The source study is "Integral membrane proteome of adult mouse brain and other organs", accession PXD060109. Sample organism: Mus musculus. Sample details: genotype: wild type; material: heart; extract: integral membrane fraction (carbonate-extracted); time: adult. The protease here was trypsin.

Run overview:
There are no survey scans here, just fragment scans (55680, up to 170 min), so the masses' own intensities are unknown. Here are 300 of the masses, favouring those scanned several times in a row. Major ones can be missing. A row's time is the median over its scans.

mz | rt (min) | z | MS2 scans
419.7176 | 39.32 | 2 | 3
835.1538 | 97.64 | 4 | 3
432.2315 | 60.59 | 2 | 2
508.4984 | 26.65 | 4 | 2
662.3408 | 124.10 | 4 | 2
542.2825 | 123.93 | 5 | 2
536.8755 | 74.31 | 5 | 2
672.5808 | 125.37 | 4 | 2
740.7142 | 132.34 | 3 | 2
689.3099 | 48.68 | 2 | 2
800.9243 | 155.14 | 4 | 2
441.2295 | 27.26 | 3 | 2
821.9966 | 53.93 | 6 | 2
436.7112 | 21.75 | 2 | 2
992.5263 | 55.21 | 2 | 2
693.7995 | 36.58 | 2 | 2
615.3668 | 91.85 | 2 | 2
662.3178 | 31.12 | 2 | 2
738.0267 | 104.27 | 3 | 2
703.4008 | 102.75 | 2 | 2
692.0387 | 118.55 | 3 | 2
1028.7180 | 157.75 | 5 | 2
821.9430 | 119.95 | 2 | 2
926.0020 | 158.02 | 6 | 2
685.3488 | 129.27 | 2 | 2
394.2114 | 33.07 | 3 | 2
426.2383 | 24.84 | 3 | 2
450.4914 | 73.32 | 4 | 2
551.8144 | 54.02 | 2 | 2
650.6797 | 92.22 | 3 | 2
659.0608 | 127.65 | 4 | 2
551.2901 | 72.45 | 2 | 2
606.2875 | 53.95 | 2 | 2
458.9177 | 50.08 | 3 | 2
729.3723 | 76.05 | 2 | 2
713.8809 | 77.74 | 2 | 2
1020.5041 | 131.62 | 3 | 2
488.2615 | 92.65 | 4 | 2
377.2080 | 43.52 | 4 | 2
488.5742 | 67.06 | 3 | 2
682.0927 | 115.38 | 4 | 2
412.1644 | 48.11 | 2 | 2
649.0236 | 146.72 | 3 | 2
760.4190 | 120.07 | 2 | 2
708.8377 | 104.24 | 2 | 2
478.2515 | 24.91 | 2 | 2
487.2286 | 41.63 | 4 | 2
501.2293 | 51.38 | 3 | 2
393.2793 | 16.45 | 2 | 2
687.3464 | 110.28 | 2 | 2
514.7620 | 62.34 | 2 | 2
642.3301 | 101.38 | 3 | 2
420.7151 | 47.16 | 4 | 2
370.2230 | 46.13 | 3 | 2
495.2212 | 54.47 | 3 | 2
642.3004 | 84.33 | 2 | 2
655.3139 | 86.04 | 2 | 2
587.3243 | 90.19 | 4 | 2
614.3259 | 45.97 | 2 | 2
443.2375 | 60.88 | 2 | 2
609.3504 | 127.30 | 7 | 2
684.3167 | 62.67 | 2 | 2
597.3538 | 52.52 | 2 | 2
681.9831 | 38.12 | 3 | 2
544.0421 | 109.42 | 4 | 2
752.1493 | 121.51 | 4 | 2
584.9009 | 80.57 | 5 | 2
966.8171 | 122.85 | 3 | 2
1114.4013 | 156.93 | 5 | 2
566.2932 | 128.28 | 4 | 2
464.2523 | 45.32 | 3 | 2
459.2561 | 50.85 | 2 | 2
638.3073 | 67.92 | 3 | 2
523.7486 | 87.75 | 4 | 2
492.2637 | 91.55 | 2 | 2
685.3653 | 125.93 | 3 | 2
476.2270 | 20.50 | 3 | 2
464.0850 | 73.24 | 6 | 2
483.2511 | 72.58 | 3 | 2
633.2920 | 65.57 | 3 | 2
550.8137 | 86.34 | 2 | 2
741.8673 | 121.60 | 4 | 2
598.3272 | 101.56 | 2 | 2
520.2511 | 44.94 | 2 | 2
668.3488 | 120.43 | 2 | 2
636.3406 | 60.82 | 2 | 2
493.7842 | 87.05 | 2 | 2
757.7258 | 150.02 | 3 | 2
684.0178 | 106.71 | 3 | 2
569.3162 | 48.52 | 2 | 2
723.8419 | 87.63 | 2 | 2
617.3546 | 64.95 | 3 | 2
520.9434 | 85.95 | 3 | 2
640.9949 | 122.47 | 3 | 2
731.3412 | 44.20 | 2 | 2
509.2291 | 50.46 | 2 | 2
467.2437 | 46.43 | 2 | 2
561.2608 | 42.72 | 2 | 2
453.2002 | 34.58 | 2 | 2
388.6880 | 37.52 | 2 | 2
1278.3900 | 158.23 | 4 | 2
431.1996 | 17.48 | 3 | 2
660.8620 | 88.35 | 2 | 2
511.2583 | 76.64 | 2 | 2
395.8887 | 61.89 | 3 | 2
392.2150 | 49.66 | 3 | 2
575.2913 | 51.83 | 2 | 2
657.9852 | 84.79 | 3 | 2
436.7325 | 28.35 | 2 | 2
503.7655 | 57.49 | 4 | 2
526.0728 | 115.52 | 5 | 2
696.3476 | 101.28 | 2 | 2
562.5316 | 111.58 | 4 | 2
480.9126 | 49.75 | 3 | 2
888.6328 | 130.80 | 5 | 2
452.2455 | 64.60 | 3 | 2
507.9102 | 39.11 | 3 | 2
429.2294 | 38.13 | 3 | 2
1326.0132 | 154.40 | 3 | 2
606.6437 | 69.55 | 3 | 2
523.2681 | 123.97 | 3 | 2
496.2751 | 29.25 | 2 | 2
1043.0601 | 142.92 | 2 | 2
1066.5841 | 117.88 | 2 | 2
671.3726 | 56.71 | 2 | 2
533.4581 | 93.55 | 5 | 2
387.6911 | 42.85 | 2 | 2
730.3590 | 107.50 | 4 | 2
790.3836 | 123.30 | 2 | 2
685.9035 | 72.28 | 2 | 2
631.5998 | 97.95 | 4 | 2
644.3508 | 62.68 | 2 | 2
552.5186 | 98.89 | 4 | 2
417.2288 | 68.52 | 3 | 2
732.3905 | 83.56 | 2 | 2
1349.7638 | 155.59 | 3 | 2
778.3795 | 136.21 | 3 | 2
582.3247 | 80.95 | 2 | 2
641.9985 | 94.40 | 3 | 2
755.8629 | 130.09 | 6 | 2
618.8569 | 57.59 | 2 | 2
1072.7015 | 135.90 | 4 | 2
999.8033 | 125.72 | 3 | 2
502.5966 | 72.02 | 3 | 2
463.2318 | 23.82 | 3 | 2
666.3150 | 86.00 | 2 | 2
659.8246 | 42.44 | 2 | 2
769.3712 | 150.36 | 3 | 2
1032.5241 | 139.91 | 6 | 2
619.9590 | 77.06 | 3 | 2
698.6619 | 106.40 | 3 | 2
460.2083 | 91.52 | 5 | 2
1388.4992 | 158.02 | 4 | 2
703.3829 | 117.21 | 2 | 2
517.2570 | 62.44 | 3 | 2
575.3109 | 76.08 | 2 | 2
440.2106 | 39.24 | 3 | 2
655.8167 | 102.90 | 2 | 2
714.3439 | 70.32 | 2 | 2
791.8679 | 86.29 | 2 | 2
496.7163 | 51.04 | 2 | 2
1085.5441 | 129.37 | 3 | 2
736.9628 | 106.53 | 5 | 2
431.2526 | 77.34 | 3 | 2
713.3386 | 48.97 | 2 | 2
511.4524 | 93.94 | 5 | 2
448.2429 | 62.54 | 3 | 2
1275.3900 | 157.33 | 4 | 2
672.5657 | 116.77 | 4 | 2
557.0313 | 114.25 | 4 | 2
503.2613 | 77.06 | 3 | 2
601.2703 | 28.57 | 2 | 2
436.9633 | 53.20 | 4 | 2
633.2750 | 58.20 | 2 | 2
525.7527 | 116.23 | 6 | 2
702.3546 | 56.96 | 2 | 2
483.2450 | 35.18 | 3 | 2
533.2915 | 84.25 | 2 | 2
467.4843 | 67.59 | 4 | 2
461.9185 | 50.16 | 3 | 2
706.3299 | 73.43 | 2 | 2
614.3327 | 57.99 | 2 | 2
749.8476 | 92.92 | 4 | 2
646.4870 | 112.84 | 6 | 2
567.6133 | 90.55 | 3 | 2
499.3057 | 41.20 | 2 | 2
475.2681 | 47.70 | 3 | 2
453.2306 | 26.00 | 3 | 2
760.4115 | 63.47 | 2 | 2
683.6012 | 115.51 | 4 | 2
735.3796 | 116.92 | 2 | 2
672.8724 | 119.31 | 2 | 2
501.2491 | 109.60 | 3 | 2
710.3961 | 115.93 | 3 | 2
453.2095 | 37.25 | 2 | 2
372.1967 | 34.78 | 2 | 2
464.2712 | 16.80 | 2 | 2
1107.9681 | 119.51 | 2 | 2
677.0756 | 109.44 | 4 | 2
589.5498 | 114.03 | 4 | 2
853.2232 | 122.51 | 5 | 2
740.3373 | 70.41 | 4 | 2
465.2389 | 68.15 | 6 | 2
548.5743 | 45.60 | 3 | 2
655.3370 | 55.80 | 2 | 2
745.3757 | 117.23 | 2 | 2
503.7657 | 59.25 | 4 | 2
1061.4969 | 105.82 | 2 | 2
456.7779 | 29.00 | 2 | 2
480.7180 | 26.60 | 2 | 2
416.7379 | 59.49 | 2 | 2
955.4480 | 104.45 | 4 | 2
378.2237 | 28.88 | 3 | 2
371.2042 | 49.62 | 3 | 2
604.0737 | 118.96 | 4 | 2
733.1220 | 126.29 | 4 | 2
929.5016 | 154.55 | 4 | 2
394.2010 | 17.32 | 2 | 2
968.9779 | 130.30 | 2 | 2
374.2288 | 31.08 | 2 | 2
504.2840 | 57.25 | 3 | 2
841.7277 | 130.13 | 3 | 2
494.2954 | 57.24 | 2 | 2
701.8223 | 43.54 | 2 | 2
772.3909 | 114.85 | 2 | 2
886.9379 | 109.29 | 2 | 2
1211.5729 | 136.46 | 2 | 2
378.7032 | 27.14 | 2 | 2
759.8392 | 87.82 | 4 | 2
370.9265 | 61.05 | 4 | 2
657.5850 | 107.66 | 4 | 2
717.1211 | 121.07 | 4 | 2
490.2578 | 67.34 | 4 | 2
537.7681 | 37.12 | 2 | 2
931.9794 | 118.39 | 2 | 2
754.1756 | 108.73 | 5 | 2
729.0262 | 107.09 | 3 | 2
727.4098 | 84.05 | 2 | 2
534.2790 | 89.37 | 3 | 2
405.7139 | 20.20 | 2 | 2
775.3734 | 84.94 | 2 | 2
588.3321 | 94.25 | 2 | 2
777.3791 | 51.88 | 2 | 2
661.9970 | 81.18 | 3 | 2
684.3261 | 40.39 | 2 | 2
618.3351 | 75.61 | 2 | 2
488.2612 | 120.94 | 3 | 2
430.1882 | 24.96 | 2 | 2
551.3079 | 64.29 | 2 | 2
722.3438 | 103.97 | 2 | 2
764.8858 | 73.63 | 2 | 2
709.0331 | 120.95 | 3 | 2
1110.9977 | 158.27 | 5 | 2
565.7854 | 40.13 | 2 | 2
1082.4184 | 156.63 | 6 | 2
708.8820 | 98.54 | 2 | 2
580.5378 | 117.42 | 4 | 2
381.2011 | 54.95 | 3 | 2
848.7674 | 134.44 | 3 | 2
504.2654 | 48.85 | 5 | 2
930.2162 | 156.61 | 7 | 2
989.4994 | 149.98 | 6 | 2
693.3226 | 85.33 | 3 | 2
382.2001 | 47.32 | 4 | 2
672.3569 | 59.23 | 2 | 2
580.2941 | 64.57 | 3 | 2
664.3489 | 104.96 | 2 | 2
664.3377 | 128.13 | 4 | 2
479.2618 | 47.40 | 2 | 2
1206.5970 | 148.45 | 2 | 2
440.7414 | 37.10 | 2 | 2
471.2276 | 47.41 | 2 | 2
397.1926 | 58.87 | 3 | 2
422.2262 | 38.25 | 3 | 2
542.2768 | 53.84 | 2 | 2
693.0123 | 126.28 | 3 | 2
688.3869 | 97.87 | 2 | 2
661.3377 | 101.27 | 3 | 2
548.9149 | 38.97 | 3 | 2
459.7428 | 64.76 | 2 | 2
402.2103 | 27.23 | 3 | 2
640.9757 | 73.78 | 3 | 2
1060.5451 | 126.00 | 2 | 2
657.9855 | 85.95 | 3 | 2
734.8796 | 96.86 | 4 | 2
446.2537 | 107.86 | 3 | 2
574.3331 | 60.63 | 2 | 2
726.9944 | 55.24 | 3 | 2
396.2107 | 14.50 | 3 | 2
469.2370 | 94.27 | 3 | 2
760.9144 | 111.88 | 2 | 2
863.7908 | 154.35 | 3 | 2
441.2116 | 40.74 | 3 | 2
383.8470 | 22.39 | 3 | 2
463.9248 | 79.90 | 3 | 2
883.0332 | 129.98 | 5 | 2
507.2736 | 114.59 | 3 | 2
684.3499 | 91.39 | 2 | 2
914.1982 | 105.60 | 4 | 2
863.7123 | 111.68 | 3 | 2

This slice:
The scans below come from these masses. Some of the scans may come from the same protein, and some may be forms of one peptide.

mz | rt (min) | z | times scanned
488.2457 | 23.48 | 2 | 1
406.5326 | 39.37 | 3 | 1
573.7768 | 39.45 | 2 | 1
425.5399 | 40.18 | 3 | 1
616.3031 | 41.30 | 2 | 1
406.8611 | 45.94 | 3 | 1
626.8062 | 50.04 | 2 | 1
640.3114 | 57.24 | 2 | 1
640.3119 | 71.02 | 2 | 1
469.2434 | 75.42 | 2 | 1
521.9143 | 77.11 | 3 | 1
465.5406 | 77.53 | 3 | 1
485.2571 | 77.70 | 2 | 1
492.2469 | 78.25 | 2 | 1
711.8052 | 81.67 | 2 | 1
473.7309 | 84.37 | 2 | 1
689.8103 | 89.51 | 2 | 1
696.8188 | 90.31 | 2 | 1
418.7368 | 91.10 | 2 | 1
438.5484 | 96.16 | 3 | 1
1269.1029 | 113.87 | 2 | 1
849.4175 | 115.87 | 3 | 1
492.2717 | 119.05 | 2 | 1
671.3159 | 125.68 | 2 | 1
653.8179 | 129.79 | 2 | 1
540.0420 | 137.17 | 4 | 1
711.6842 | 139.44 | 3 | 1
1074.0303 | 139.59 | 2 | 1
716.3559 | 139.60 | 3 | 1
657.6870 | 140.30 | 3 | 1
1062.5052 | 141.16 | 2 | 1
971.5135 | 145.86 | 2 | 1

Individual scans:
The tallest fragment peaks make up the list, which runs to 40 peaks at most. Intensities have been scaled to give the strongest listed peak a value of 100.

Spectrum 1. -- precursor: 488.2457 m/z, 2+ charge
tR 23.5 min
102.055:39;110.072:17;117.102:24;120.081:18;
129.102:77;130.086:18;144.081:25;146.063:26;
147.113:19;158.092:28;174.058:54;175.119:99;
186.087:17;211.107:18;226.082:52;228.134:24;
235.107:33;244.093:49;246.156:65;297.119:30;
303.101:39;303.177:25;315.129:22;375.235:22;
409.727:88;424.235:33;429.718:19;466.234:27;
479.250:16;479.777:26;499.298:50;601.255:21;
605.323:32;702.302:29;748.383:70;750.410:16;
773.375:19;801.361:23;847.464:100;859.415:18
Identified fragments: 102.055 (E immonium) | 158.092 (y1-NH3) | 175.119 (y1) | 375.235 (y3) | 409.727 (y7^2) | 479.250 (precursor-H2O^2) | 601.255 (b5) | 605.323 (y5) | 702.302 (b6) | 773.375 (a7) | 801.361 (b7)
Candidate sequences:
1) (+27.99)-EGRTETVR (0.65)
2) something unlisted (0.35)

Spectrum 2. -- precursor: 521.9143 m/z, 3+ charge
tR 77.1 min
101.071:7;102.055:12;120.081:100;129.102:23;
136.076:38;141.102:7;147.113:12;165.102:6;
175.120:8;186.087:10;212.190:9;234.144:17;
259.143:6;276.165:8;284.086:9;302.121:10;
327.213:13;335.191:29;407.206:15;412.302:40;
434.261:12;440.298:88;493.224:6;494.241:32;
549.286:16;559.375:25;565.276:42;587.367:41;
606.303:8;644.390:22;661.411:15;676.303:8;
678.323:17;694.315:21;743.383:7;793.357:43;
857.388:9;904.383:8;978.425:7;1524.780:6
Identified fragments: 102.055 (E immonium) | 120.081 (F immonium) | 136.076 (Y immonium) | 175.120 (y1) | 259.143 (y2-NH3) | 276.165 (y2) | 407.206 (y3) | 493.224 (b4) | 494.241 (y4) | 565.276 (y5) | 606.303 (b5) | 676.303 (y6-H2O) | 694.315 (y6) | 857.388 (y7)
Candidate sequences:
1) GKFC(+57.02)LTYEASMTR (0.99)
Probable co-eluting peptide: RIGIFGQDEDVTSK [z=3] - 147.113 (y1) | 234.144 (y2) | 327.213 (b3) | 335.191 (y3) | 434.261 (y4) | 440.298 (b4) | 549.286 (y5) | 587.367 (b5) | 644.390 (b6) | 793.357 (y7)

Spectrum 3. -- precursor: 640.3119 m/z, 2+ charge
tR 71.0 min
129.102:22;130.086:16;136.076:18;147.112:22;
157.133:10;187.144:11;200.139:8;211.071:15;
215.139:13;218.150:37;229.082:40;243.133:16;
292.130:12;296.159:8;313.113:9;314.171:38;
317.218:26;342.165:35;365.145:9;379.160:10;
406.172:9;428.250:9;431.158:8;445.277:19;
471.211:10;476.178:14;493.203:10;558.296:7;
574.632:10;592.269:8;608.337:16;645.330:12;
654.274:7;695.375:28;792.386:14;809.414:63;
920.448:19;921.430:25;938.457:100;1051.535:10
Identified fragments: 129.102 (y1-H2O) | 130.086 (y1-NH3) | 136.076 (Y immonium) | 147.112 (y1) | 200.139 (y2-H2O) | 211.071 (b2-H2O) | 215.139 (int. IE-CO) | 218.150 (y2) | 229.082 (b2) | 243.133 (int. IE) | 292.130 (int. YQ) | 296.159 (y5-NH3^2) | 314.171 (a3) | 317.218 (y3) | 342.165 (b3) | 365.145 (int. NSY) | 379.160 (int. SYQ) | 428.250 (y4-NH3) | 445.277 (y4) | 471.211 (b4) | 493.203 (int. NSYQ) | 608.337 (y5) | 654.274 (b6-H2O) | 695.375 (y6) | 792.386 (y7-NH3) | 809.414 (y7) | 920.448 (y8-H2O) | 921.430 (y8-NH3) | 938.457 (y8) | 1051.535 (y9)
Candidate sequences:
1) (+27.99)-EAIENSYQVAK (0.90)

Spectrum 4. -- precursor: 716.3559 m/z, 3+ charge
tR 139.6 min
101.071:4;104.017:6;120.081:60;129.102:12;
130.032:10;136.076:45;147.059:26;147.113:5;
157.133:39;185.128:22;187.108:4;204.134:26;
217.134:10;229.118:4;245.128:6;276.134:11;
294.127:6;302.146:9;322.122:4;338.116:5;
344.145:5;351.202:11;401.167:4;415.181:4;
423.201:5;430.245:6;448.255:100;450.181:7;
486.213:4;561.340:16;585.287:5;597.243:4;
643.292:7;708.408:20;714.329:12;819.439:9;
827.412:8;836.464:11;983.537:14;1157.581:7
Identified fragments: 101.071 (Q immonium) | 120.081 (F immonium) | 129.102 (y1-H2O) | 136.076 (Y immonium) | 147.113 (y1) | 157.133 (a2) | 185.128 (b2) | 187.108 (y2-NH3) | 204.134 (y2) | 217.134 (int. PF-CO) | 229.118 (int. VE) | 245.128 (int. PF) | 276.134 (int. FQ) | 294.127 (int. C(+71.04)F-CO) | 322.122 (int. C(+71.04)F) | 338.116 (int. YC(+71.04)) | 344.145 (int. DVE) | 351.202 (y3) | 401.167 (int. ADDV) | 415.181 (int. LADD) | 423.201 (int. FQF) | 430.245 (y4-H2O) | 448.255 (y4) | 450.181 (int. C(+71.04)FQ) | 561.340 (y5) | 585.287 (b6) | 708.408 (y6) | 714.329 (b7) | 819.439 (y7-NH3) | 827.412 (b8) | 836.464 (y7) | 983.537 (y8) | 1157.581 (y9)
Candidate sequences:
1) ALADDVELYC(+71.04)FQFLPFGK (0.90)

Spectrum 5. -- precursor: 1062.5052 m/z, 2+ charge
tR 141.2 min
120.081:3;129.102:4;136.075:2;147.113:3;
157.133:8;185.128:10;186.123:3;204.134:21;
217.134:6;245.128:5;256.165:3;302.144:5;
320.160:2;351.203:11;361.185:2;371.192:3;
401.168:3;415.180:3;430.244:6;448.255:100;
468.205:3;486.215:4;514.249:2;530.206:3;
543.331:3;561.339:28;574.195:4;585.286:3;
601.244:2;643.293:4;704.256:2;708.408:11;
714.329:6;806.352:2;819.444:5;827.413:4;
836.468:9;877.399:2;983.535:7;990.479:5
Compared with scan 4, this peptide measures about 23.05 Da lighter. Recurring here: scan 4's y1, y2, y3, y4, y5, y6, y7 and y8.
Identified fragments: 120.081 (F immonium) | 129.102 (y1-H2O) | 136.075 (Y immonium) | 147.113 (y1) | 157.133 (a2) | 185.128 (b2) | 186.123 (y2-H2O) | 204.134 (y2) | 217.134 (int. PF-CO) | 245.128 (int. PF) | 256.165 (b3) | 351.203 (y3) | 371.192 (b4) | 401.168 (int. ADDV) | 415.180 (int. LADD) | 430.244 (y4-H2O) | 448.255 (y4) | 468.205 (b5-H2O) | 486.215 (b5) | 561.339 (y5) | 574.195 (int. C(+47.98)FQF) | 585.286 (b6) | 708.408 (y6) | 714.329 (b7) | 819.444 (y7-NH3) | 827.413 (b8) | 836.468 (y7) | 983.535 (y8) | 990.479 (b9)
Candidate sequences:
1) ALADDVELYC(+47.98)FQFLPFGK (0.90)

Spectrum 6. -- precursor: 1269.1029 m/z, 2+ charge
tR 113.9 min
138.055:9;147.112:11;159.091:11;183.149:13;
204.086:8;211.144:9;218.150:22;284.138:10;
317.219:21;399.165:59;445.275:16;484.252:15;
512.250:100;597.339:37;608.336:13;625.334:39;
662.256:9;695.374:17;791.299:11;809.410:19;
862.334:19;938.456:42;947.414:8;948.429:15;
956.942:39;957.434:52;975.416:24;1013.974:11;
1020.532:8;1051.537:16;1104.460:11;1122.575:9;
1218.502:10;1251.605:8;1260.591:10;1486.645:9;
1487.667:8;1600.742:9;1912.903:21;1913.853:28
Relative to scan 3, the neutral mass is about 1257.58 Da heavier. Recurring here: scan 3's y2, y3, y4, y5, y6, y7, y8 and y9. Shifted by that mass: scan 3's b2 to 1486.645 (b12 here).
Identified fragments: 147.112 (y1) | 159.091 (W immonium) | 183.149 (a2) | 211.144 (b2) | 218.150 (y2) | 284.138 (int. PW) | 317.219 (y3) | 399.165 (int. PWD) | 445.275 (y4) | 484.252 (a4) | 512.250 (b4) | 597.339 (a5) | 608.336 (y5) | 625.334 (b5) | 662.256 (int. PEQC(+47.98)R) | 695.374 (y6) | 791.299 (int. PEQC(+47.98)RE) | 809.410 (y7) | 938.456 (y8) | 948.429 (y16-NH3^2) | 956.942 (y16^2) | 1051.537 (y9) | 1122.575 (y10) | 1251.605 (y11) | 1260.591 (precursor-NH3^2) | 1486.645 (b12)
Candidate sequences:
1) LPWDIPEQC(+47.98)REAIENSYQVAK (0.80)
2) something unlisted (0.20)

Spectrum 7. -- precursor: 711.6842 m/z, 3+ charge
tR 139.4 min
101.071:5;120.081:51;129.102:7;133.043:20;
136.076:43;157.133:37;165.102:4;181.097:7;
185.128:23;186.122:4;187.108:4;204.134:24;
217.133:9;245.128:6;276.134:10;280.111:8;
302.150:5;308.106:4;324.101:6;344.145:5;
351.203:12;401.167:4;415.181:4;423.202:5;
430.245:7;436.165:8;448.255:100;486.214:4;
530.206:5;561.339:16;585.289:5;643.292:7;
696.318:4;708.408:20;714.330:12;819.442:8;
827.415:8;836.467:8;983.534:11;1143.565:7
Relative to scan 5, this peptide measures about 9.03 Da heavier. Recurring here: scan 5's b8, y2, y3, y4, y5, y6, y7 and y8.
Identified fragments: 101.071 (Q immonium) | 120.081 (F immonium) | 129.102 (y1-H2O) | 133.043 (C(cam) immonium) | 136.076 (Y immonium) | 157.133 (a2) | 185.128 (b2) | 186.122 (y2-H2O) | 187.108 (y2-NH3) | 204.134 (y2) | 217.133 (int. PF-CO) | 245.128 (int. PF) | 276.134 (int. FQ) | 280.111 (int. C(+57.02)F-CO) | 302.150 (int. PFG) | 308.106 (int. C(+57.02)F) | 324.101 (int. YC(+57.02)) | 344.145 (int. DVE) | 351.203 (y3) | 401.167 (int. ADDV) | 415.181 (int. LADD) | 423.202 (int. FQF) | 430.245 (y4-H2O) | 436.165 (int. C(+57.02)FQ) | 448.255 (y4) | 561.339 (y5) | 585.289 (b6) | 696.318 (b7-H2O) | 708.408 (y6) | 714.330 (b7) | 819.442 (y7-NH3) | 827.415 (b8) | 836.467 (y7) | 983.534 (y8) | 1143.565 (y9)
Candidate sequences:
1) ALADDVELYC(+57.02)FQFLPFGK (0.99)

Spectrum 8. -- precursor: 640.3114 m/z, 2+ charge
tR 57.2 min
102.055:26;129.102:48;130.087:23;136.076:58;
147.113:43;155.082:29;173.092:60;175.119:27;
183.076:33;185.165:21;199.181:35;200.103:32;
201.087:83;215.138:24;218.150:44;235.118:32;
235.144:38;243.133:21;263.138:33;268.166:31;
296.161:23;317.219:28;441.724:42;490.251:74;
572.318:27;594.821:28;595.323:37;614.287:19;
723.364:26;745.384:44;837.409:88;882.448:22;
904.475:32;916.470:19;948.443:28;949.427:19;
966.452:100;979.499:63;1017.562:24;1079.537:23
Same precursor as scan 3, but 14 min earlier. A modification may sit on another residue here, which would move the fragments between the two sites. Recurring here: that scan's y1, y2 and y3.
Identified fragments: 102.055 (a1) | 129.102 (y1-H2O) | 130.087 (y1-NH3) | 136.076 (Y immonium) | 147.113 (y1) | 173.092 (a2) | 183.076 (b2-H2O) | 201.087 (b2) | 215.138 (int. IE-CO) | 218.150 (y2) | 243.133 (int. IE) | 296.161 (b3-H2O) | 317.219 (y3) | 723.364 (y6) | 837.409 (y7) | 948.443 (y8-H2O) | 949.427 (y8-NH3) | 966.452 (y8) | 1079.537 (y9)
Candidate sequences:
1) EAIENS(+27.99)YQVAK (0.85)
2) something unlisted (0.15)

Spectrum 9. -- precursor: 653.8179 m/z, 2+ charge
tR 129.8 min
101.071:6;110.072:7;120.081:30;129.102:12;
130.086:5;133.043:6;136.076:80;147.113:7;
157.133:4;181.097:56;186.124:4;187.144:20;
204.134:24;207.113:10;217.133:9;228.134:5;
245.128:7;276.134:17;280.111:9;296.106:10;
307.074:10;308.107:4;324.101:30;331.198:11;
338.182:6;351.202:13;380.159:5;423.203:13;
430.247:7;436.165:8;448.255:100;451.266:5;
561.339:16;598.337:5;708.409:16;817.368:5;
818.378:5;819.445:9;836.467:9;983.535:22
Against scan 7, the neutral mass is about 826.41 Da lighter. Recurring here: that scan's y2, y3, y4, y5, y6, y7 and y8.
Identified fragments: 101.071 (Q immonium) | 120.081 (F immonium) | 129.102 (y1-H2O) | 130.086 (y1-NH3) | 133.043 (C(cam) immonium) | 136.076 (Y immonium) | 147.113 (y1) | 186.124 (y2-H2O) | 204.134 (y2) | 217.133 (int. PF-CO) | 245.128 (int. PF) | 276.134 (int. FQ) | 280.111 (int. C(+57.02)F-CO) | 296.106 (a2) | 308.107 (int. C(+57.02)F) | 324.101 (b2) | 351.202 (y3) | 423.203 (int. FQF) | 430.247 (y4-H2O) | 436.165 (int. C(+57.02)FQ) | 448.255 (y4) | 561.339 (y5) | 708.409 (y6) | 819.445 (y7-NH3) | 836.467 (y7) | 983.535 (y8)
Candidate sequences:
1) YC(+57.02)FQFLPFGK (0.99)

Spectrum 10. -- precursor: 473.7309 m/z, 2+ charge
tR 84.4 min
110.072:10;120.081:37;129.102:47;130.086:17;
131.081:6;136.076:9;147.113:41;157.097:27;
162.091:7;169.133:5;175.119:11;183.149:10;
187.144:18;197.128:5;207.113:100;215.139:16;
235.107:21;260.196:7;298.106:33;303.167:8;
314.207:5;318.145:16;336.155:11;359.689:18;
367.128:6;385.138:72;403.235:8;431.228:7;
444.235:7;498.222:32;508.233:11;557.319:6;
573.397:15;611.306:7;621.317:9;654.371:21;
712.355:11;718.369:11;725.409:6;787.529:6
Identified fragments: 120.081 (F immonium) | 129.102 (y1-H2O) | 130.086 (y1-NH3) | 147.113 (y1) | 187.144 (int. TL-CO) | 197.128 (int. TL-H2O) | 207.113 (a2) | 215.139 (int. TL) | 235.107 (b2) | 298.106 (y2) | 314.207 (int. LIS) | 318.145 (b3-H2O) | 336.155 (b3) | 367.128 (y3-H2O) | 385.138 (y3) | 431.228 (b4-H2O) | 498.222 (y4) | 611.306 (y5) | 712.355 (y6)
Candidate sequences:
1) SFTLISC(+47.98)K (0.90)

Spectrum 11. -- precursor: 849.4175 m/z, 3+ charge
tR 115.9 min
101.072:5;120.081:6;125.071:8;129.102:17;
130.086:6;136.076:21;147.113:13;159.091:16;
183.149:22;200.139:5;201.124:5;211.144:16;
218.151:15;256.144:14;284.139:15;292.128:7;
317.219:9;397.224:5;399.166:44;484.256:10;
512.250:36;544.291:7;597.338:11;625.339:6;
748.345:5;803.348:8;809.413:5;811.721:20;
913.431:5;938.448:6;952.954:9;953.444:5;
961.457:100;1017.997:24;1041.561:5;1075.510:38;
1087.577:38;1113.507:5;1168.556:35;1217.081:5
Relative to scan 3, the neutral mass is about 1266.62 Da heavier. Recurring here: scan 3's y1, y2, y3, y7 and y8.
Identified fragments: 101.072 (Q immonium) | 129.102 (y1-H2O) | 130.086 (y1-NH3) | 136.076 (Y immonium) | 147.113 (y1) | 159.091 (W immonium) | 183.149 (a2) | 200.139 (y2-H2O) | 201.124 (y2-NH3) | 211.144 (b2) | 218.151 (y2) | 256.144 (int. PW-CO) | 284.139 (int. PW) | 292.128 (int. YQ) | 317.219 (y3) | 397.224 (b3) | 399.166 (int. PWD) | 484.256 (a4) | 512.250 (b4) | 597.338 (a5) | 625.339 (b5) | 748.345 (b12^2) | 809.413 (y7) | 811.721 (y20^3) | 938.448 (y8) | 952.954 (y16-NH3^2) | 961.457 (y16^2) | 1017.997 (y17^2) | 1075.510 (y18^2) | 1168.556 (y19^2) | 1217.081 (y20^2)
Candidate sequences:
1) LPWDIPEQC(+57.02)REAIENSYQVAK (0.99)

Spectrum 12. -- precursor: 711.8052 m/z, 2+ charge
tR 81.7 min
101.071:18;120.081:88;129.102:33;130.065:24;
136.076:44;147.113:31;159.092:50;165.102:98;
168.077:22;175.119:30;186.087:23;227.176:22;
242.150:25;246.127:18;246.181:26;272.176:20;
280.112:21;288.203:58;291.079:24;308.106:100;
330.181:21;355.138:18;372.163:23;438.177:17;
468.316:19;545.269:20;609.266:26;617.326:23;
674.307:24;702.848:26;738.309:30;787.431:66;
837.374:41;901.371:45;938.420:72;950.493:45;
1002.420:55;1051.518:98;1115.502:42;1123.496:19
Identified fragments: 120.081 (F immonium) | 136.076 (Y immonium) | 175.119 (y1) | 280.112 (a2) | 308.106 (b2) | 545.269 (y5-CH4SO) | 609.266 (y5) | 674.307 (y6-CH4SO) | 738.309 (y6) | 837.374 (y7-CH4SO) | 901.371 (y7) | 938.420 (y8-CH4SO) | 1002.420 (y8) | 1115.502 (y9)
Candidate sequences:
1) FC(+57.02)LTYEAS(+27.99)M(+15.99)TR (0.55)
2) FC(+57.02)LTYEASM(+15.99)T(+27.99)R (0.30)

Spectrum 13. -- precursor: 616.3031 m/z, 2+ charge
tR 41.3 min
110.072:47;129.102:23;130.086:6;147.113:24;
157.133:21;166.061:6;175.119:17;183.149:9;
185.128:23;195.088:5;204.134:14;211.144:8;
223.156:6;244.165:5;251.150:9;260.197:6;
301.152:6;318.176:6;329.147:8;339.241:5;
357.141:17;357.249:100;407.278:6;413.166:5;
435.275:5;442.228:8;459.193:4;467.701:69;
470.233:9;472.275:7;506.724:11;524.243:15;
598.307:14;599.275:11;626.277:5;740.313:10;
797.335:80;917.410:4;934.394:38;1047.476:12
Identified fragments: 110.072 (H immonium) | 157.133 (a2) | 175.119 (y1) | 185.128 (b2) | 195.088 (int. HG) | 223.156 (int. LH-CO) | 251.150 (int. LH) | 407.278 (a4) | 435.275 (b4) | 459.193 (y7-NH3^2) | 467.701 (y7^2) | 524.243 (y8^2) | 626.277 (y4) | 740.313 (y5) | 797.335 (y6) | 934.394 (y7) | 1047.476 (y8)
Candidate sequences:
1) ALLHGNC(+71.04)YNR (0.70)
2) something unlisted (0.30)

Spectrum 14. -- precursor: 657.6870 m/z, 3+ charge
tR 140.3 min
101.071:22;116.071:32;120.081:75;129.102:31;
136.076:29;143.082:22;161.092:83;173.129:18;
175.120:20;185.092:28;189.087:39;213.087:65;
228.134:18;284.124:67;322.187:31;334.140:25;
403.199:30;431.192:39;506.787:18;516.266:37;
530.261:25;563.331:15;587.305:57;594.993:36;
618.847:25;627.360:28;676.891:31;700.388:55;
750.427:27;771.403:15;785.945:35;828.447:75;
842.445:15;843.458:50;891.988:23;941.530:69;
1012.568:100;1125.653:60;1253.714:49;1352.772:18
Identified fragments: 101.071 (Q immonium) | 120.081 (F immonium) | 161.092 (a2) | 175.120 (y1) | 185.092 (int. SP) | 189.087 (b2) | 213.087 (int. PD) | 228.134 (int. VQ) | 284.124 (int. PDA) | 322.187 (y2) | 334.140 (int. DAF) | 431.192 (int. PDAF) | 506.787 (y8^2) | 516.266 (y3) | 530.261 (int. PDAFV) | 563.331 (y9^2) | 587.305 (y4) | 594.993 (y15^3) | 618.847 (y10-NH3^2) | 627.360 (y10^2) | 676.891 (y11^2) | 700.388 (y5) | 750.427 (y12^2) | 785.945 (y13^2) | 828.447 (y6) | 843.458 (y14^2) | 891.988 (y15^2) | 941.530 (y7) | 1012.568 (y8) | 1125.653 (y9) | 1253.714 (y10) | 1352.772 (y11)
Candidate sequences:
1) TSPDAFVQIALQLAH(+57.02)FR (0.90)

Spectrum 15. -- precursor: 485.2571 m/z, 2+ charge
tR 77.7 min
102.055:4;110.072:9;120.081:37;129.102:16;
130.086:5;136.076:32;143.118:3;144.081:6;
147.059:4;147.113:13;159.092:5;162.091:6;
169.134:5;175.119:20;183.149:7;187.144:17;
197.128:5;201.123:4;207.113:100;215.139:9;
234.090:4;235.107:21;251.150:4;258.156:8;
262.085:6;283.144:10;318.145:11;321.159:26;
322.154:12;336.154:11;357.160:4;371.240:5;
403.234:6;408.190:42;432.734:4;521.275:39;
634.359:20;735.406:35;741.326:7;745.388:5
Compared with scan 10, the neutral mass is about 23.05 Da heavier. The peaks in common include that scan's b2, b3 and y1. Moved by the same mass: that scan's y2 to 321.159, y3 to 408.190, y4 to 521.275, y5 to 634.359, y6 to 735.406.
Identified fragments: 120.081 (F immonium) | 129.102 (y1-H2O) | 130.086 (y1-NH3) | 147.113 (y1) | 187.144 (int. TL-CO) | 197.128 (int. TL-H2O) | 201.123 (int. IS) | 207.113 (a2) | 215.139 (int. TL) | 234.090 (int. SC(+71.04)-CO) | 235.107 (b2) | 262.085 (int. SC(+71.04)) | 318.145 (b3-H2O) | 321.159 (y2) | 336.154 (b3) | 408.190 (y3) | 432.734 (y7-H2O^2) | 521.275 (y4) | 634.359 (y5) | 735.406 (y6)
Candidate sequences:
1) SFTLISC(+71.04)K (0.90)

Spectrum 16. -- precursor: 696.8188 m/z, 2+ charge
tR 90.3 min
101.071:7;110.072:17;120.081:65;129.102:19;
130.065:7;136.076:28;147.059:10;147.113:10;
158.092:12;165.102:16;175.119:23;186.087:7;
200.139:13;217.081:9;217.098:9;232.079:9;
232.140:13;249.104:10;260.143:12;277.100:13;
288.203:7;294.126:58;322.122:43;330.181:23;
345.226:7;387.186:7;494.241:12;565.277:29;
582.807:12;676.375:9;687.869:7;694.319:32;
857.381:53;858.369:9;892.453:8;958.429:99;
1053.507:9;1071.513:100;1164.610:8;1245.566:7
Relative to scan 2, this peptide measures about 171.10 Da lighter. Shared peaks include that scan's y1, y4, y5, y6 and y7. Shifted by that mass: scan 2's b4 to 322.122 (b2 here).
Identified fragments: 120.081 (F immonium) | 136.076 (Y immonium) | 158.092 (y1-NH3) | 175.119 (y1) | 294.126 (a2) | 322.122 (b2) | 494.241 (y4) | 565.277 (y5) | 694.319 (y6) | 857.381 (y7) | 958.429 (y8) | 1053.507 (y9-H2O) | 1071.513 (y9) | 1245.566 (y10)
Candidate sequences:
1) FC(+71.04)LTYEASMTR (0.90)

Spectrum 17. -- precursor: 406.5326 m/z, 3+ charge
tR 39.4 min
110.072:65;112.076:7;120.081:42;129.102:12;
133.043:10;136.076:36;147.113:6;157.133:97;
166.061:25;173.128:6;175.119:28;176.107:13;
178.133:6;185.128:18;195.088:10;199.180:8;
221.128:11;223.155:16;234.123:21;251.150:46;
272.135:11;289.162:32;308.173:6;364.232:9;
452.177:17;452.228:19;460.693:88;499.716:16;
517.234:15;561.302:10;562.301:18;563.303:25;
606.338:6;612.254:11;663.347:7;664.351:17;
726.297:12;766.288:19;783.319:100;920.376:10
Identified fragments: 110.072 (H immonium) | 133.043 (C(cam) immonium) | 136.076 (Y immonium) | 157.133 (a2) | 175.119 (y1) | 185.128 (b2) | 195.088 (int. HG) | 223.155 (int. LH-CO) | 251.150 (int. LH) | 272.135 (y2-NH3) | 289.162 (y2) | 308.173 (int. LHG) | 364.232 (int. LLH) | 452.177 (y7-NH3^2) | 452.228 (y3) | 460.693 (y7^2) | 517.234 (y8^2) | 606.338 (b6) | 612.254 (y4) | 726.297 (y5) | 766.288 (y6-NH3) | 783.319 (y6) | 920.376 (y7)
Candidate sequences:
1) ALLHGNC(+57.02)YNR (0.99)

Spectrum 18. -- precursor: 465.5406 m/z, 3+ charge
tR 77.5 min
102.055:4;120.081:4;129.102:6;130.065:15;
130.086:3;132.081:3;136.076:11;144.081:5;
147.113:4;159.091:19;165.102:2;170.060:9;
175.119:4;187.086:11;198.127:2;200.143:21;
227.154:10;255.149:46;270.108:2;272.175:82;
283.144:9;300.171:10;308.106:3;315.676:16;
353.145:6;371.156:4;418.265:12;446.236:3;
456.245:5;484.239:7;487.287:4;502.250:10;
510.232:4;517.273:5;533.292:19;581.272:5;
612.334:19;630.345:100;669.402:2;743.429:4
Identified fragments: 102.055 (E immonium) | 120.081 (F immonium) | 136.076 (Y immonium) | 175.119 (y1) | 308.106 (b2) | 446.236 (y4-CH4SO) | 510.232 (y4) | 517.273 (y5-CH4SO) | 581.272 (y5)
Candidate sequences:
1) FC(+57.02)LTYEASM(+15.99)TR (0.90)

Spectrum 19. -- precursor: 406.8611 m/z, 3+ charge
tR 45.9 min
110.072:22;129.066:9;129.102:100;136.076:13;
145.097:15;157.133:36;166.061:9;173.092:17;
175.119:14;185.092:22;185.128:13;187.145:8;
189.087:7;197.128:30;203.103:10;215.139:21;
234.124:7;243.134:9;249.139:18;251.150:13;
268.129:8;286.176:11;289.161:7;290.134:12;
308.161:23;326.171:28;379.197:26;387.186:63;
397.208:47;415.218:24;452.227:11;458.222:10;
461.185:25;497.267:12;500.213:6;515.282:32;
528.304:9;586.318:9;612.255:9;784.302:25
Against scan 17, this peptide measures about 0.99 Da heavier. Recurring here: scan 17's b2, y1, y2, y3 and y4. Shifted by that mass, divided by the ion's charge: scan 17's y6 to 784.302, y7^2 to 461.185.
Identified fragments: 110.072 (H immonium) | 136.076 (Y immonium) | 157.133 (a2) | 175.119 (y1) | 185.128 (b2) | 289.161 (y2) | 452.227 (y3) | 461.185 (y7^2) | 612.255 (y4) | 784.302 (y6)
Candidate sequences:
1) ALLHGN(+0.98)C(+57.02)YNR (0.95)

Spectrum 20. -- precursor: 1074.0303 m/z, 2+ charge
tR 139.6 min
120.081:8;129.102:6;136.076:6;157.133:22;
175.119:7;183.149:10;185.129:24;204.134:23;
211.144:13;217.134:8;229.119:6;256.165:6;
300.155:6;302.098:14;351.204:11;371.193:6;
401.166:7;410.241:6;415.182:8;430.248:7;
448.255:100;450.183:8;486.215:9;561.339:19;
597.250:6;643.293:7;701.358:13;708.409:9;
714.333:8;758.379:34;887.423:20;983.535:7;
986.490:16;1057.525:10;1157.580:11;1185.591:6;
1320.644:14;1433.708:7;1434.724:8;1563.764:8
Same neutral mass as scan 4, at another charge and at about the same time. The peaks in common include scan 4's b7, y2, y3, y4, y5, y6, y8 and y9.
Identified fragments: 120.081 (F immonium) | 129.102 (y1-H2O) | 136.076 (Y immonium) | 157.133 (a2) | 183.149 (int. LP-CO) | 185.129 (b2) | 204.134 (y2) | 211.144 (int. LP) | 229.119 (int. VE) | 256.165 (b3) | 300.155 (int. LAD) | 302.098 (int. ADD) | 351.204 (y3) | 371.193 (b4) | 401.166 (int. ADDV) | 415.182 (int. LADD) | 430.248 (y4-H2O) | 448.255 (y4) | 450.183 (int. C(+71.04)FQ) | 486.215 (b5) | 561.339 (y5) | 597.250 (int. C(+71.04)FQF) | 708.409 (y6) | 714.333 (b7) | 983.535 (y8) | 1157.580 (y9) | 1320.644 (y10)
Candidate sequences:
1) ALADDVELYC(+71.04)FQFLPFGK (0.90)

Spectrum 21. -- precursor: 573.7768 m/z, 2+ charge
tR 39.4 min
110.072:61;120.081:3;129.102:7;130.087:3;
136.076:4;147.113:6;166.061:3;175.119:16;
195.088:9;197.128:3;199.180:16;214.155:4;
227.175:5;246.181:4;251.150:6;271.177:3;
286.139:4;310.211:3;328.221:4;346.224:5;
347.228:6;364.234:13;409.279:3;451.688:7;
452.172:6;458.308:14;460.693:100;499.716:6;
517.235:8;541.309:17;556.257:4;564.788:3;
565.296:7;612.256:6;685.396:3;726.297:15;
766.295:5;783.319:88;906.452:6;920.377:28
Compared with scan 17, the neutral mass is about 71.04 Da lighter. Shared peaks include that scan's y1, y4, y5, y6, y7, y7^2 and y8^2.
Identified fragments: 110.072 (H immonium) | 136.076 (Y immonium) | 175.119 (y1) | 195.088 (int. HG) | 199.180 (a2) | 227.175 (b2) | 251.150 (int. LH) | 346.224 (b3-H2O) | 364.234 (b3) | 460.693 (y7^2) | 517.235 (y8^2) | 612.256 (y4) | 726.297 (y5) | 766.295 (y6-NH3) | 783.319 (y6) | 920.377 (y7)
Candidate sequences:
1) LLHGNC(+57.02)YNR (0.99)

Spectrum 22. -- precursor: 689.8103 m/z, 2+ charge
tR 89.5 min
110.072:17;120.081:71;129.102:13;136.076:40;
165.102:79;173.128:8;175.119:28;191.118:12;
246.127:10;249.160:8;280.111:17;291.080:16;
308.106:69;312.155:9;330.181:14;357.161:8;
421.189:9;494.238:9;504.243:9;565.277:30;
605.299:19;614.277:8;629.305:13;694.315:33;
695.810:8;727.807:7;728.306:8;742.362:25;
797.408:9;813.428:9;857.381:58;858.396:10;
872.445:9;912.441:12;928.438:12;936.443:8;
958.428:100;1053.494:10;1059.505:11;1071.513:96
Against scan 16, the neutral mass is about 14.02 Da lighter. Shared peaks include scan 16's y1, y4, y5, y6, y7, y8 and y9. Shifted by that mass: that scan's b2 to 308.106.
Identified fragments: 120.081 (F immonium) | 136.076 (Y immonium) | 175.119 (y1) | 280.111 (a2) | 308.106 (b2) | 421.189 (b3) | 494.238 (y4) | 565.277 (y5) | 694.315 (y6) | 857.381 (y7) | 958.428 (y8) | 1053.494 (y9-H2O) | 1071.513 (y9)
Candidate sequences:
1) FC(+57.02)LTYEASMTR (0.99)

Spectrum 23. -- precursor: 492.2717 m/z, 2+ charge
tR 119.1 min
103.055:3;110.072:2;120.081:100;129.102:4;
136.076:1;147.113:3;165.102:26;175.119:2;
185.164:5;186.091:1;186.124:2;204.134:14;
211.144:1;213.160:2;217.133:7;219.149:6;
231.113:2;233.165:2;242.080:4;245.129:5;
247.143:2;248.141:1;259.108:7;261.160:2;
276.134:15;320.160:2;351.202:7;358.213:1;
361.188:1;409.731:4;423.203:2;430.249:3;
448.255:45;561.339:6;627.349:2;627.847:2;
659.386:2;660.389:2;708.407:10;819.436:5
Compared with scan 9, this peptide measures about 323.09 Da lighter. The peaks in common include scan 9's y1, y2, y3, y4, y5 and y6.
Identified fragments: 120.081 (F immonium) | 129.102 (y1-H2O) | 147.113 (y1) | 186.124 (y2-H2O) | 204.134 (y2) | 211.144 (int. LP) | 217.133 (int. PF-CO) | 233.165 (int. FL-CO) | 245.129 (int. PF) | 248.141 (a2) | 259.108 (b2-NH3) | 261.160 (int. FL) | 276.134 (b2) | 351.202 (y3) | 358.213 (int. FLP) | 423.203 (b3) | 448.255 (y4) | 561.339 (y5) | 708.407 (y6) | 819.436 (y7-NH3)
Candidate sequences:
1) FQFLPFGK (0.99)

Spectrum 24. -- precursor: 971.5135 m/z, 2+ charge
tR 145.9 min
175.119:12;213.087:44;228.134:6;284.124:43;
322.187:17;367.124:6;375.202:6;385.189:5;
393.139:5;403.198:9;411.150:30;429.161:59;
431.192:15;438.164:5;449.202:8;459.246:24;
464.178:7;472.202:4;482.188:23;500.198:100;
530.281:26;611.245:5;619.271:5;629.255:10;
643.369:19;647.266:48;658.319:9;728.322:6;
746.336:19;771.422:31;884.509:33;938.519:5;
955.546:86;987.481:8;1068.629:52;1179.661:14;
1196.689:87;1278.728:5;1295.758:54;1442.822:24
Identified fragments: 175.119 (y1) | 213.087 (int. PD) | 228.134 (int. VQ) | 284.124 (int. PDA) | 322.187 (y2) | 375.202 (int. FVQ) | 411.150 (b4-H2O) | 429.161 (b4) | 431.192 (int. PDAF) | 459.246 (y3) | 472.202 (a5) | 482.188 (b5-H2O) | 500.198 (b5) | 530.281 (y4) | 619.271 (a6) | 629.255 (b6-H2O) | 643.369 (y5) | 647.266 (b6) | 658.319 (int. PDAFVQ) | 728.322 (b7-H2O) | 746.336 (b7) | 771.422 (y6) | 884.509 (y7) | 938.519 (y8-NH3) | 955.546 (y8) | 987.481 (b9) | 1068.629 (y9) | 1179.661 (y10-NH3) | 1196.689 (y10) | 1278.728 (y11-NH3) | 1295.758 (y11) | 1442.822 (y12)
Candidate sequences:
1) (+27.99)-TSPDAFVQIALQLAHFR (0.50)
2) TS(+27.99)PDAFVQIALQLAHFR (0.25)
3) T(+27.99)SPDAFVQIALQLAHFR (0.15)
4) something unlisted (0.10)

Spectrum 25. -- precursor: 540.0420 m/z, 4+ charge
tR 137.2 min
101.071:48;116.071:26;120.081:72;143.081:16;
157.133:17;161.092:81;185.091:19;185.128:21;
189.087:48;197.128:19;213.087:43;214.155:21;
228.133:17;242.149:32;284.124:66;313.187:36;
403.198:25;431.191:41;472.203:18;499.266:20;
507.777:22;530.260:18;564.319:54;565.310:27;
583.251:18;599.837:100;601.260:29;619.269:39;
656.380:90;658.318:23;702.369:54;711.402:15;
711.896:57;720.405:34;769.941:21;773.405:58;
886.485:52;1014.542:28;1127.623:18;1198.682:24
Compared with scan 14, this peptide measures about 186.10 Da heavier. Recurring here: scan 14's b2. Moved by the same mass: scan 14's y3 to 702.369 (y5 here), y4 to 773.405 (y6 here), y5 to 886.485 (y7 here), y6 to 1014.542 (y8 here), y7 to 1127.623 (y9 here).
Identified fragments: 101.071 (Q immonium) | 120.081 (F immonium) | 157.133 (int. IA-CO) | 161.092 (a2) | 185.091 (int. SP) | 185.128 (int. IA) | 189.087 (b2) | 213.087 (int. PD) | 214.155 (int. QI-CO) | 228.133 (int. VQ) | 242.149 (int. QI) | 284.124 (int. PDA) | 313.187 (int. QIA) | 431.191 (int. PDAF) | 472.203 (b5) | 499.266 (y8-NH3^2) | 507.777 (y8^2) | 530.260 (int. PDAFV) | 564.319 (y9^2) | 565.310 (y4) | 599.837 (y10^2) | 601.260 (b6-H2O) | 619.269 (b6) | 656.380 (y11^2) | 658.318 (int. PDAFVQ) | 702.369 (y5) | 711.402 (y12-H2O^2) | 711.896 (y12-NH3^2) | 720.405 (y12^2) | 769.941 (y13^2) | 773.405 (y6) | 886.485 (y7) | 1014.542 (y8) | 1127.623 (y9) | 1198.682 (y10)
Candidate sequences:
1) TSPDAFVQIALQLAHFRDK (0.99)

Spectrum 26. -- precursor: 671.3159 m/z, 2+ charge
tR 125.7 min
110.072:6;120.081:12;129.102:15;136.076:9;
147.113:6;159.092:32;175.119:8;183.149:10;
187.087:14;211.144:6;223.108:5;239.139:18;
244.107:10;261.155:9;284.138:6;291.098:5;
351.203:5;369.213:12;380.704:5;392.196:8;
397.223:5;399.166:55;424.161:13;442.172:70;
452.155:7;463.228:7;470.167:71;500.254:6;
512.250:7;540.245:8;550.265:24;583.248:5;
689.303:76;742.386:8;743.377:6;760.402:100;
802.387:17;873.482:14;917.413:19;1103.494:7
Identified fragments: 159.092 (W immonium) | 175.119 (y1) | 211.144 (a2) | 239.139 (b2) | 397.223 (a3) | 399.166 (int. PWD) | 512.250 (a4) | 540.245 (b4) | 689.303 (y5) | 802.387 (y6) | 917.413 (y7) | 1103.494 (y8)
Candidate sequences:
1) (+27.99)-LPWDIPEQC(+57.02)R (0.85)
2) something unlisted (0.15)

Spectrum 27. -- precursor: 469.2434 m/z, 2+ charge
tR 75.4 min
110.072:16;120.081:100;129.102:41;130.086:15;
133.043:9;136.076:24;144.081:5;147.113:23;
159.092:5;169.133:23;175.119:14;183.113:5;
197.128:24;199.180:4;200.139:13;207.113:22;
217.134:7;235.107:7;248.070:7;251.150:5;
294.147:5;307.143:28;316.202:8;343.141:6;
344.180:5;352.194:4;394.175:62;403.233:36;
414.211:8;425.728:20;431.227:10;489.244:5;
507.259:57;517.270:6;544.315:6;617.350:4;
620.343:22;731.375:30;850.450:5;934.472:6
Identified fragments: 120.081 (F immonium) | 129.102 (y1-H2O) | 130.086 (y1-NH3) | 133.043 (C(cam) immonium) | 147.113 (y1) | 169.133 (int. T(-18.01)L-CO) | 197.128 (int. T(-18.01)L) | 207.113 (a2) | 235.107 (b2) | 248.070 (int. SC(+57.02)) | 307.143 (y2) | 352.194 (y6^2) | 394.175 (y3) | 403.233 (a4) | 425.728 (y7^2) | 431.227 (b4) | 489.244 (y4-H2O) | 507.259 (y4) | 544.315 (b5) | 620.343 (y5) | 850.450 (y7)
Candidate sequences:
1) SFT(-18.01)LISC(+57.02)K (0.90)

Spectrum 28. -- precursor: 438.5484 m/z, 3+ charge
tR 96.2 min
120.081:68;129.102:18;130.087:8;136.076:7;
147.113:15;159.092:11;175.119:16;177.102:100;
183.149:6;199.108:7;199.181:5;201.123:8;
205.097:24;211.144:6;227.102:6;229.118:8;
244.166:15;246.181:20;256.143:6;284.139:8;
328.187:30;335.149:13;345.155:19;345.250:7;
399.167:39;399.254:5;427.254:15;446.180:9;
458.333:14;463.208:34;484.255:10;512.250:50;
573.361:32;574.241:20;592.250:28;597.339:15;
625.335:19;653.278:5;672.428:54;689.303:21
Against scan 26, the neutral mass is about 27.99 Da lighter. Shared peaks include that scan's y1 and y5. Shifted by that mass: that scan's b2 to 211.144, b4 to 512.250.
Identified fragments: 159.092 (W immonium) | 175.119 (y1) | 183.149 (a2) | 211.144 (b2) | 335.149 (y2) | 345.155 (y5^2) | 399.167 (int. PWD) | 446.180 (y3-NH3) | 463.208 (y3) | 484.255 (a4) | 512.250 (b4) | 574.241 (y4-H2O) | 592.250 (y4) | 597.339 (a5) | 625.335 (b5) | 689.303 (y5)
Candidate sequences:
1) LPWDIPEQC(+57.02)R (0.99)
Probable co-eluting peptide: GFVDLVVK [z=2] - 147.113 (y1) | 205.097 (b2) | 246.181 (y2) | 345.250 (y3) | 458.333 (y4) | 573.361 (y5) | 672.428 (y6)

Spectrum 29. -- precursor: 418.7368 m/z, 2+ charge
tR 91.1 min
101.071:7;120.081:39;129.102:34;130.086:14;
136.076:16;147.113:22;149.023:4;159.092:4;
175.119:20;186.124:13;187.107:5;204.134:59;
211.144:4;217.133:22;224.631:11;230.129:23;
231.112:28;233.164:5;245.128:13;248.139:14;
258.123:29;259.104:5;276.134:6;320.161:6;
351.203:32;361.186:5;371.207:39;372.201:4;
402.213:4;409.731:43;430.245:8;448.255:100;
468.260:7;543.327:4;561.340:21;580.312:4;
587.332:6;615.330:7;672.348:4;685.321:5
Compared with scan 23, this peptide measures about 147.07 Da lighter. The peaks in common include that scan's y1, y2, y3, y4 and y5. Shifted by that mass: scan 23's b3 to 276.134 (b2 here).
Identified fragments: 101.071 (a1) | 120.081 (F immonium) | 129.102 (y1-H2O) | 130.086 (y1-NH3) | 147.113 (y1) | 186.124 (y2-H2O) | 187.107 (y2-NH3) | 204.134 (y2) | 211.144 (int. LP) | 217.133 (int. PF-CO) | 224.631 (y4^2) | 245.128 (int. PF) | 248.139 (a2) | 258.123 (b2-H2O) | 259.104 (b2-NH3) | 276.134 (b2) | 351.203 (y3) | 371.207 (b3-H2O) | 409.731 (precursor-H2O^2) | 430.245 (y4-H2O) | 448.255 (y4) | 468.260 (b4-H2O) | 561.340 (y5) | 615.330 (b5-H2O) | 672.348 (b6-H2O)
Candidate sequences:
1) QFLPFGK (0.99)

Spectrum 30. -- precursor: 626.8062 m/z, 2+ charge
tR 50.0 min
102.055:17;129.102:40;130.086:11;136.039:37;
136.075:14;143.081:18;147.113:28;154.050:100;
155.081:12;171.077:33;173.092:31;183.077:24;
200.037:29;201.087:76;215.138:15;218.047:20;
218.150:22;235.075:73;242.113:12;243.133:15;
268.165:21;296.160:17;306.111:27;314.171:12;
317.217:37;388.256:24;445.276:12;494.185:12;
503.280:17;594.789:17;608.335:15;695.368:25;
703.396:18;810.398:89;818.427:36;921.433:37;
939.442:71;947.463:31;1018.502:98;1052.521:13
Against scan 8, the neutral mass is about 27.01 Da lighter. Shared peaks include scan 8's b2, y1, y2 and y3. Shifted by that mass: scan 8's y7 to 810.398, y8 to 939.442, y9 to 1052.521.
Identified fragments: 102.055 (a1) | 129.102 (y1-H2O) | 130.086 (y1-NH3) | 136.075 (Y immonium) | 147.113 (y1) | 173.092 (a2) | 183.077 (b2-H2O) | 201.087 (b2) | 215.138 (int. IE-CO) | 218.150 (y2) | 243.133 (int. IE) | 296.160 (b3-H2O) | 314.171 (b3) | 317.217 (y3) | 445.276 (y4) | 494.185 (int. N(+0.98)SYQ) | 608.335 (y5) | 695.368 (y6) | 810.398 (y7) | 921.433 (y8-H2O) | 939.442 (y8) | 1052.521 (y9)
Candidate sequences:
1) EAIEN(+0.98)SYQVAK (0.99)

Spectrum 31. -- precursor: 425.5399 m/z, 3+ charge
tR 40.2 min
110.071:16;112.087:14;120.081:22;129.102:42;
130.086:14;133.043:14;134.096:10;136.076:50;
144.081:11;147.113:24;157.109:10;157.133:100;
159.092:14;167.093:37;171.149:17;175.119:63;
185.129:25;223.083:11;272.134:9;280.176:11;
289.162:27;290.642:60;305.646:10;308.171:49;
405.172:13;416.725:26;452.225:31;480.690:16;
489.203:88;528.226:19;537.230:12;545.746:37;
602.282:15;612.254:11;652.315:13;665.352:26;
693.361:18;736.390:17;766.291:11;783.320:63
Against scan 17, the neutral mass is about 57.02 Da heavier. Shared peaks include scan 17's b2, y1, y2, y3, y4 and y6. Moved by the same mass, divided by the ion's charge: that scan's y7^2 to 489.203, y8^2 to 545.746.
Identified fragments: 110.071 (H immonium) | 112.087 (R-NH3 immonium) | 133.043 (C(cam) immonium) | 136.076 (Y immonium) | 157.109 (y1-H2O) | 157.133 (a2) | 175.119 (y1) | 185.129 (b2) | 272.134 (y2-NH3) | 280.176 (int. LH(+57.02)-CO) | 289.162 (y2) | 308.171 (int. LH(+57.02)) | 452.225 (y3) | 480.690 (y7-NH3^2) | 489.203 (y7^2) | 537.230 (y8-NH3^2) | 545.746 (y8^2) | 602.282 (y9^2) | 612.254 (y4) | 766.291 (y6-NH3) | 783.320 (y6)
Candidate sequences:
1) ALLH(+57.02)GNC(+57.02)YNR (0.75)
2) something unlisted (0.25)

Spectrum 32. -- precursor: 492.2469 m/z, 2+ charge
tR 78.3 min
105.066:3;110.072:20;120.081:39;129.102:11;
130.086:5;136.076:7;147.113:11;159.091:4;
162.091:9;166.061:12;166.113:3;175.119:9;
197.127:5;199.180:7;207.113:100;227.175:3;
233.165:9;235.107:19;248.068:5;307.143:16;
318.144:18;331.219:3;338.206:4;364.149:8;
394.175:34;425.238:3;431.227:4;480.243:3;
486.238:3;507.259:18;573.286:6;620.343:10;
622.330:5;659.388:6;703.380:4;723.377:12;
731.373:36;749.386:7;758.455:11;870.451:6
Against scan 15, this peptide measures about 13.98 Da heavier. The peaks in common include scan 15's b2 and y1. Shifted by that mass: scan 15's y6 to 749.386.
Identified fragments: 120.081 (F immonium) | 129.102 (y1-H2O) | 130.086 (y1-NH3) | 147.113 (y1) | 199.180 (int. LI-CO) | 207.113 (a2) | 227.175 (int. LI) | 235.107 (b2) | 248.068 (int. SC(+57.02)) | 307.143 (y2) | 364.149 (b3) | 394.175 (y3) | 507.259 (y4) | 620.343 (y5) | 731.373 (y6-H2O) | 749.386 (y6)
Candidate sequences:
1) SFT(+27.99)LISC(+57.02)K (0.90)

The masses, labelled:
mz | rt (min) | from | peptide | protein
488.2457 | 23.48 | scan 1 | (+27.99)-EGRTETVR (uncertain) | Cpt1b (or a close relative), if the peptide is right
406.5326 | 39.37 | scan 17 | ALLHGNC(+57.02)YNR | Cpt1b
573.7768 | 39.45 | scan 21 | LLHGNC(+57.02)YNR | Cpt1b
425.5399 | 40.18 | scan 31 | ALLH(+57.02)GNC(+57.02)YNR (uncertain) | Cpt1b, if the peptide is right
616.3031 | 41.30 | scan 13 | ALLHGNC(+71.04)YNR (uncertain) | Cpt1b, if the peptide is right
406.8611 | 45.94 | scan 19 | ALLHGN(+0.98)C(+57.02)YNR | Cpt1b
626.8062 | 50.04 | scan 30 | EAIEN(+0.98)SYQVAK | Cpt1b
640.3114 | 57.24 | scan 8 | EAIENS(+27.99)YQVAK | Cpt1b
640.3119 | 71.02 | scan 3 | (+27.99)-EAIENSYQVAK | Cpt1b
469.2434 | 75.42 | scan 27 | SFT(-18.01)LISC(+57.02)K | Cpt1b
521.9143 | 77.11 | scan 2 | GKFC(+57.02)LTYEASMTR | Cpt1b (or a close relative)
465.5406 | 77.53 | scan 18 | FC(+57.02)LTYEASM(+15.99)TR | Cpt1b (or a close relative)
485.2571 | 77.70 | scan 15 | SFTLISC(+71.04)K | Cpt1b
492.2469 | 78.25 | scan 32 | SFT(+27.99)LISC(+57.02)K | Cpt1b
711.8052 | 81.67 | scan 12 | FC(+57.02)LTYEAS(+27.99)M(+15.99)TR (site uncertain) | Cpt1b (or a close relative)
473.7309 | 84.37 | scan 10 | SFTLISC(+47.98)K | Cpt1b
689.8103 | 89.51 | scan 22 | FC(+57.02)LTYEASMTR | Cpt1b (or a close relative)
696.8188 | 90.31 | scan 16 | FC(+71.04)LTYEASMTR | Cpt1b (or a close relative)
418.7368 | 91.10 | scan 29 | QFLPFGK | Cpt1b
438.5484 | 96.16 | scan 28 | LPWDIPEQC(+57.02)R | Cpt1b
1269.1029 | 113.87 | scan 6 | LPWDIPEQC(+47.98)REAIENSYQVAK (uncertain) | Cpt1b, if the peptide is right
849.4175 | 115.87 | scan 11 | LPWDIPEQC(+57.02)REAIENSYQVAK | Cpt1b
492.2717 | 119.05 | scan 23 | FQFLPFGK | Cpt1b
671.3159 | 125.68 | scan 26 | (+27.99)-LPWDIPEQC(+57.02)R | Cpt1b
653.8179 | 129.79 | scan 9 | YC(+57.02)FQFLPFGK | Cpt1b
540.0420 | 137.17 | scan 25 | TSPDAFVQIALQLAHFRDK | Cpt1b
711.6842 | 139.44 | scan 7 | ALADDVELYC(+57.02)FQFLPFGK | Cpt1b
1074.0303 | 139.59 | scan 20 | ALADDVELYC(+71.04)FQFLPFGK | Cpt1b
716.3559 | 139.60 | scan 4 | ALADDVELYC(+71.04)FQFLPFGK | Cpt1b
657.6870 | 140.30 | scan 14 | TSPDAFVQIALQLAH(+57.02)FR | Cpt1b
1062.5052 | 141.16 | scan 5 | ALADDVELYC(+47.98)FQFLPFGK | Cpt1b
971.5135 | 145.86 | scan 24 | (+27.99)-TSPDAFVQIALQLAHFR (site uncertain) | Cpt1b

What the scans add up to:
- Scans 2, 3, 4, 5, 7, 8, 9, 10, 11, 12, 14, 15, 16, 17, 18, 19, 20, 21, 22, 23, 24, 25, 26, 27, 28, 29, 30 and 32: 14 peptides of Carnitine O-palmitoyltransferase 1, muscle isoform (Cpt1b, Q924X2). These scans cover residues 442-451, 456-463, 518-556 and 564-595 of its 772 residues. 2 of the peptides could also come from a close relative. Scans 1, 6, 13 and 31 may belong here too.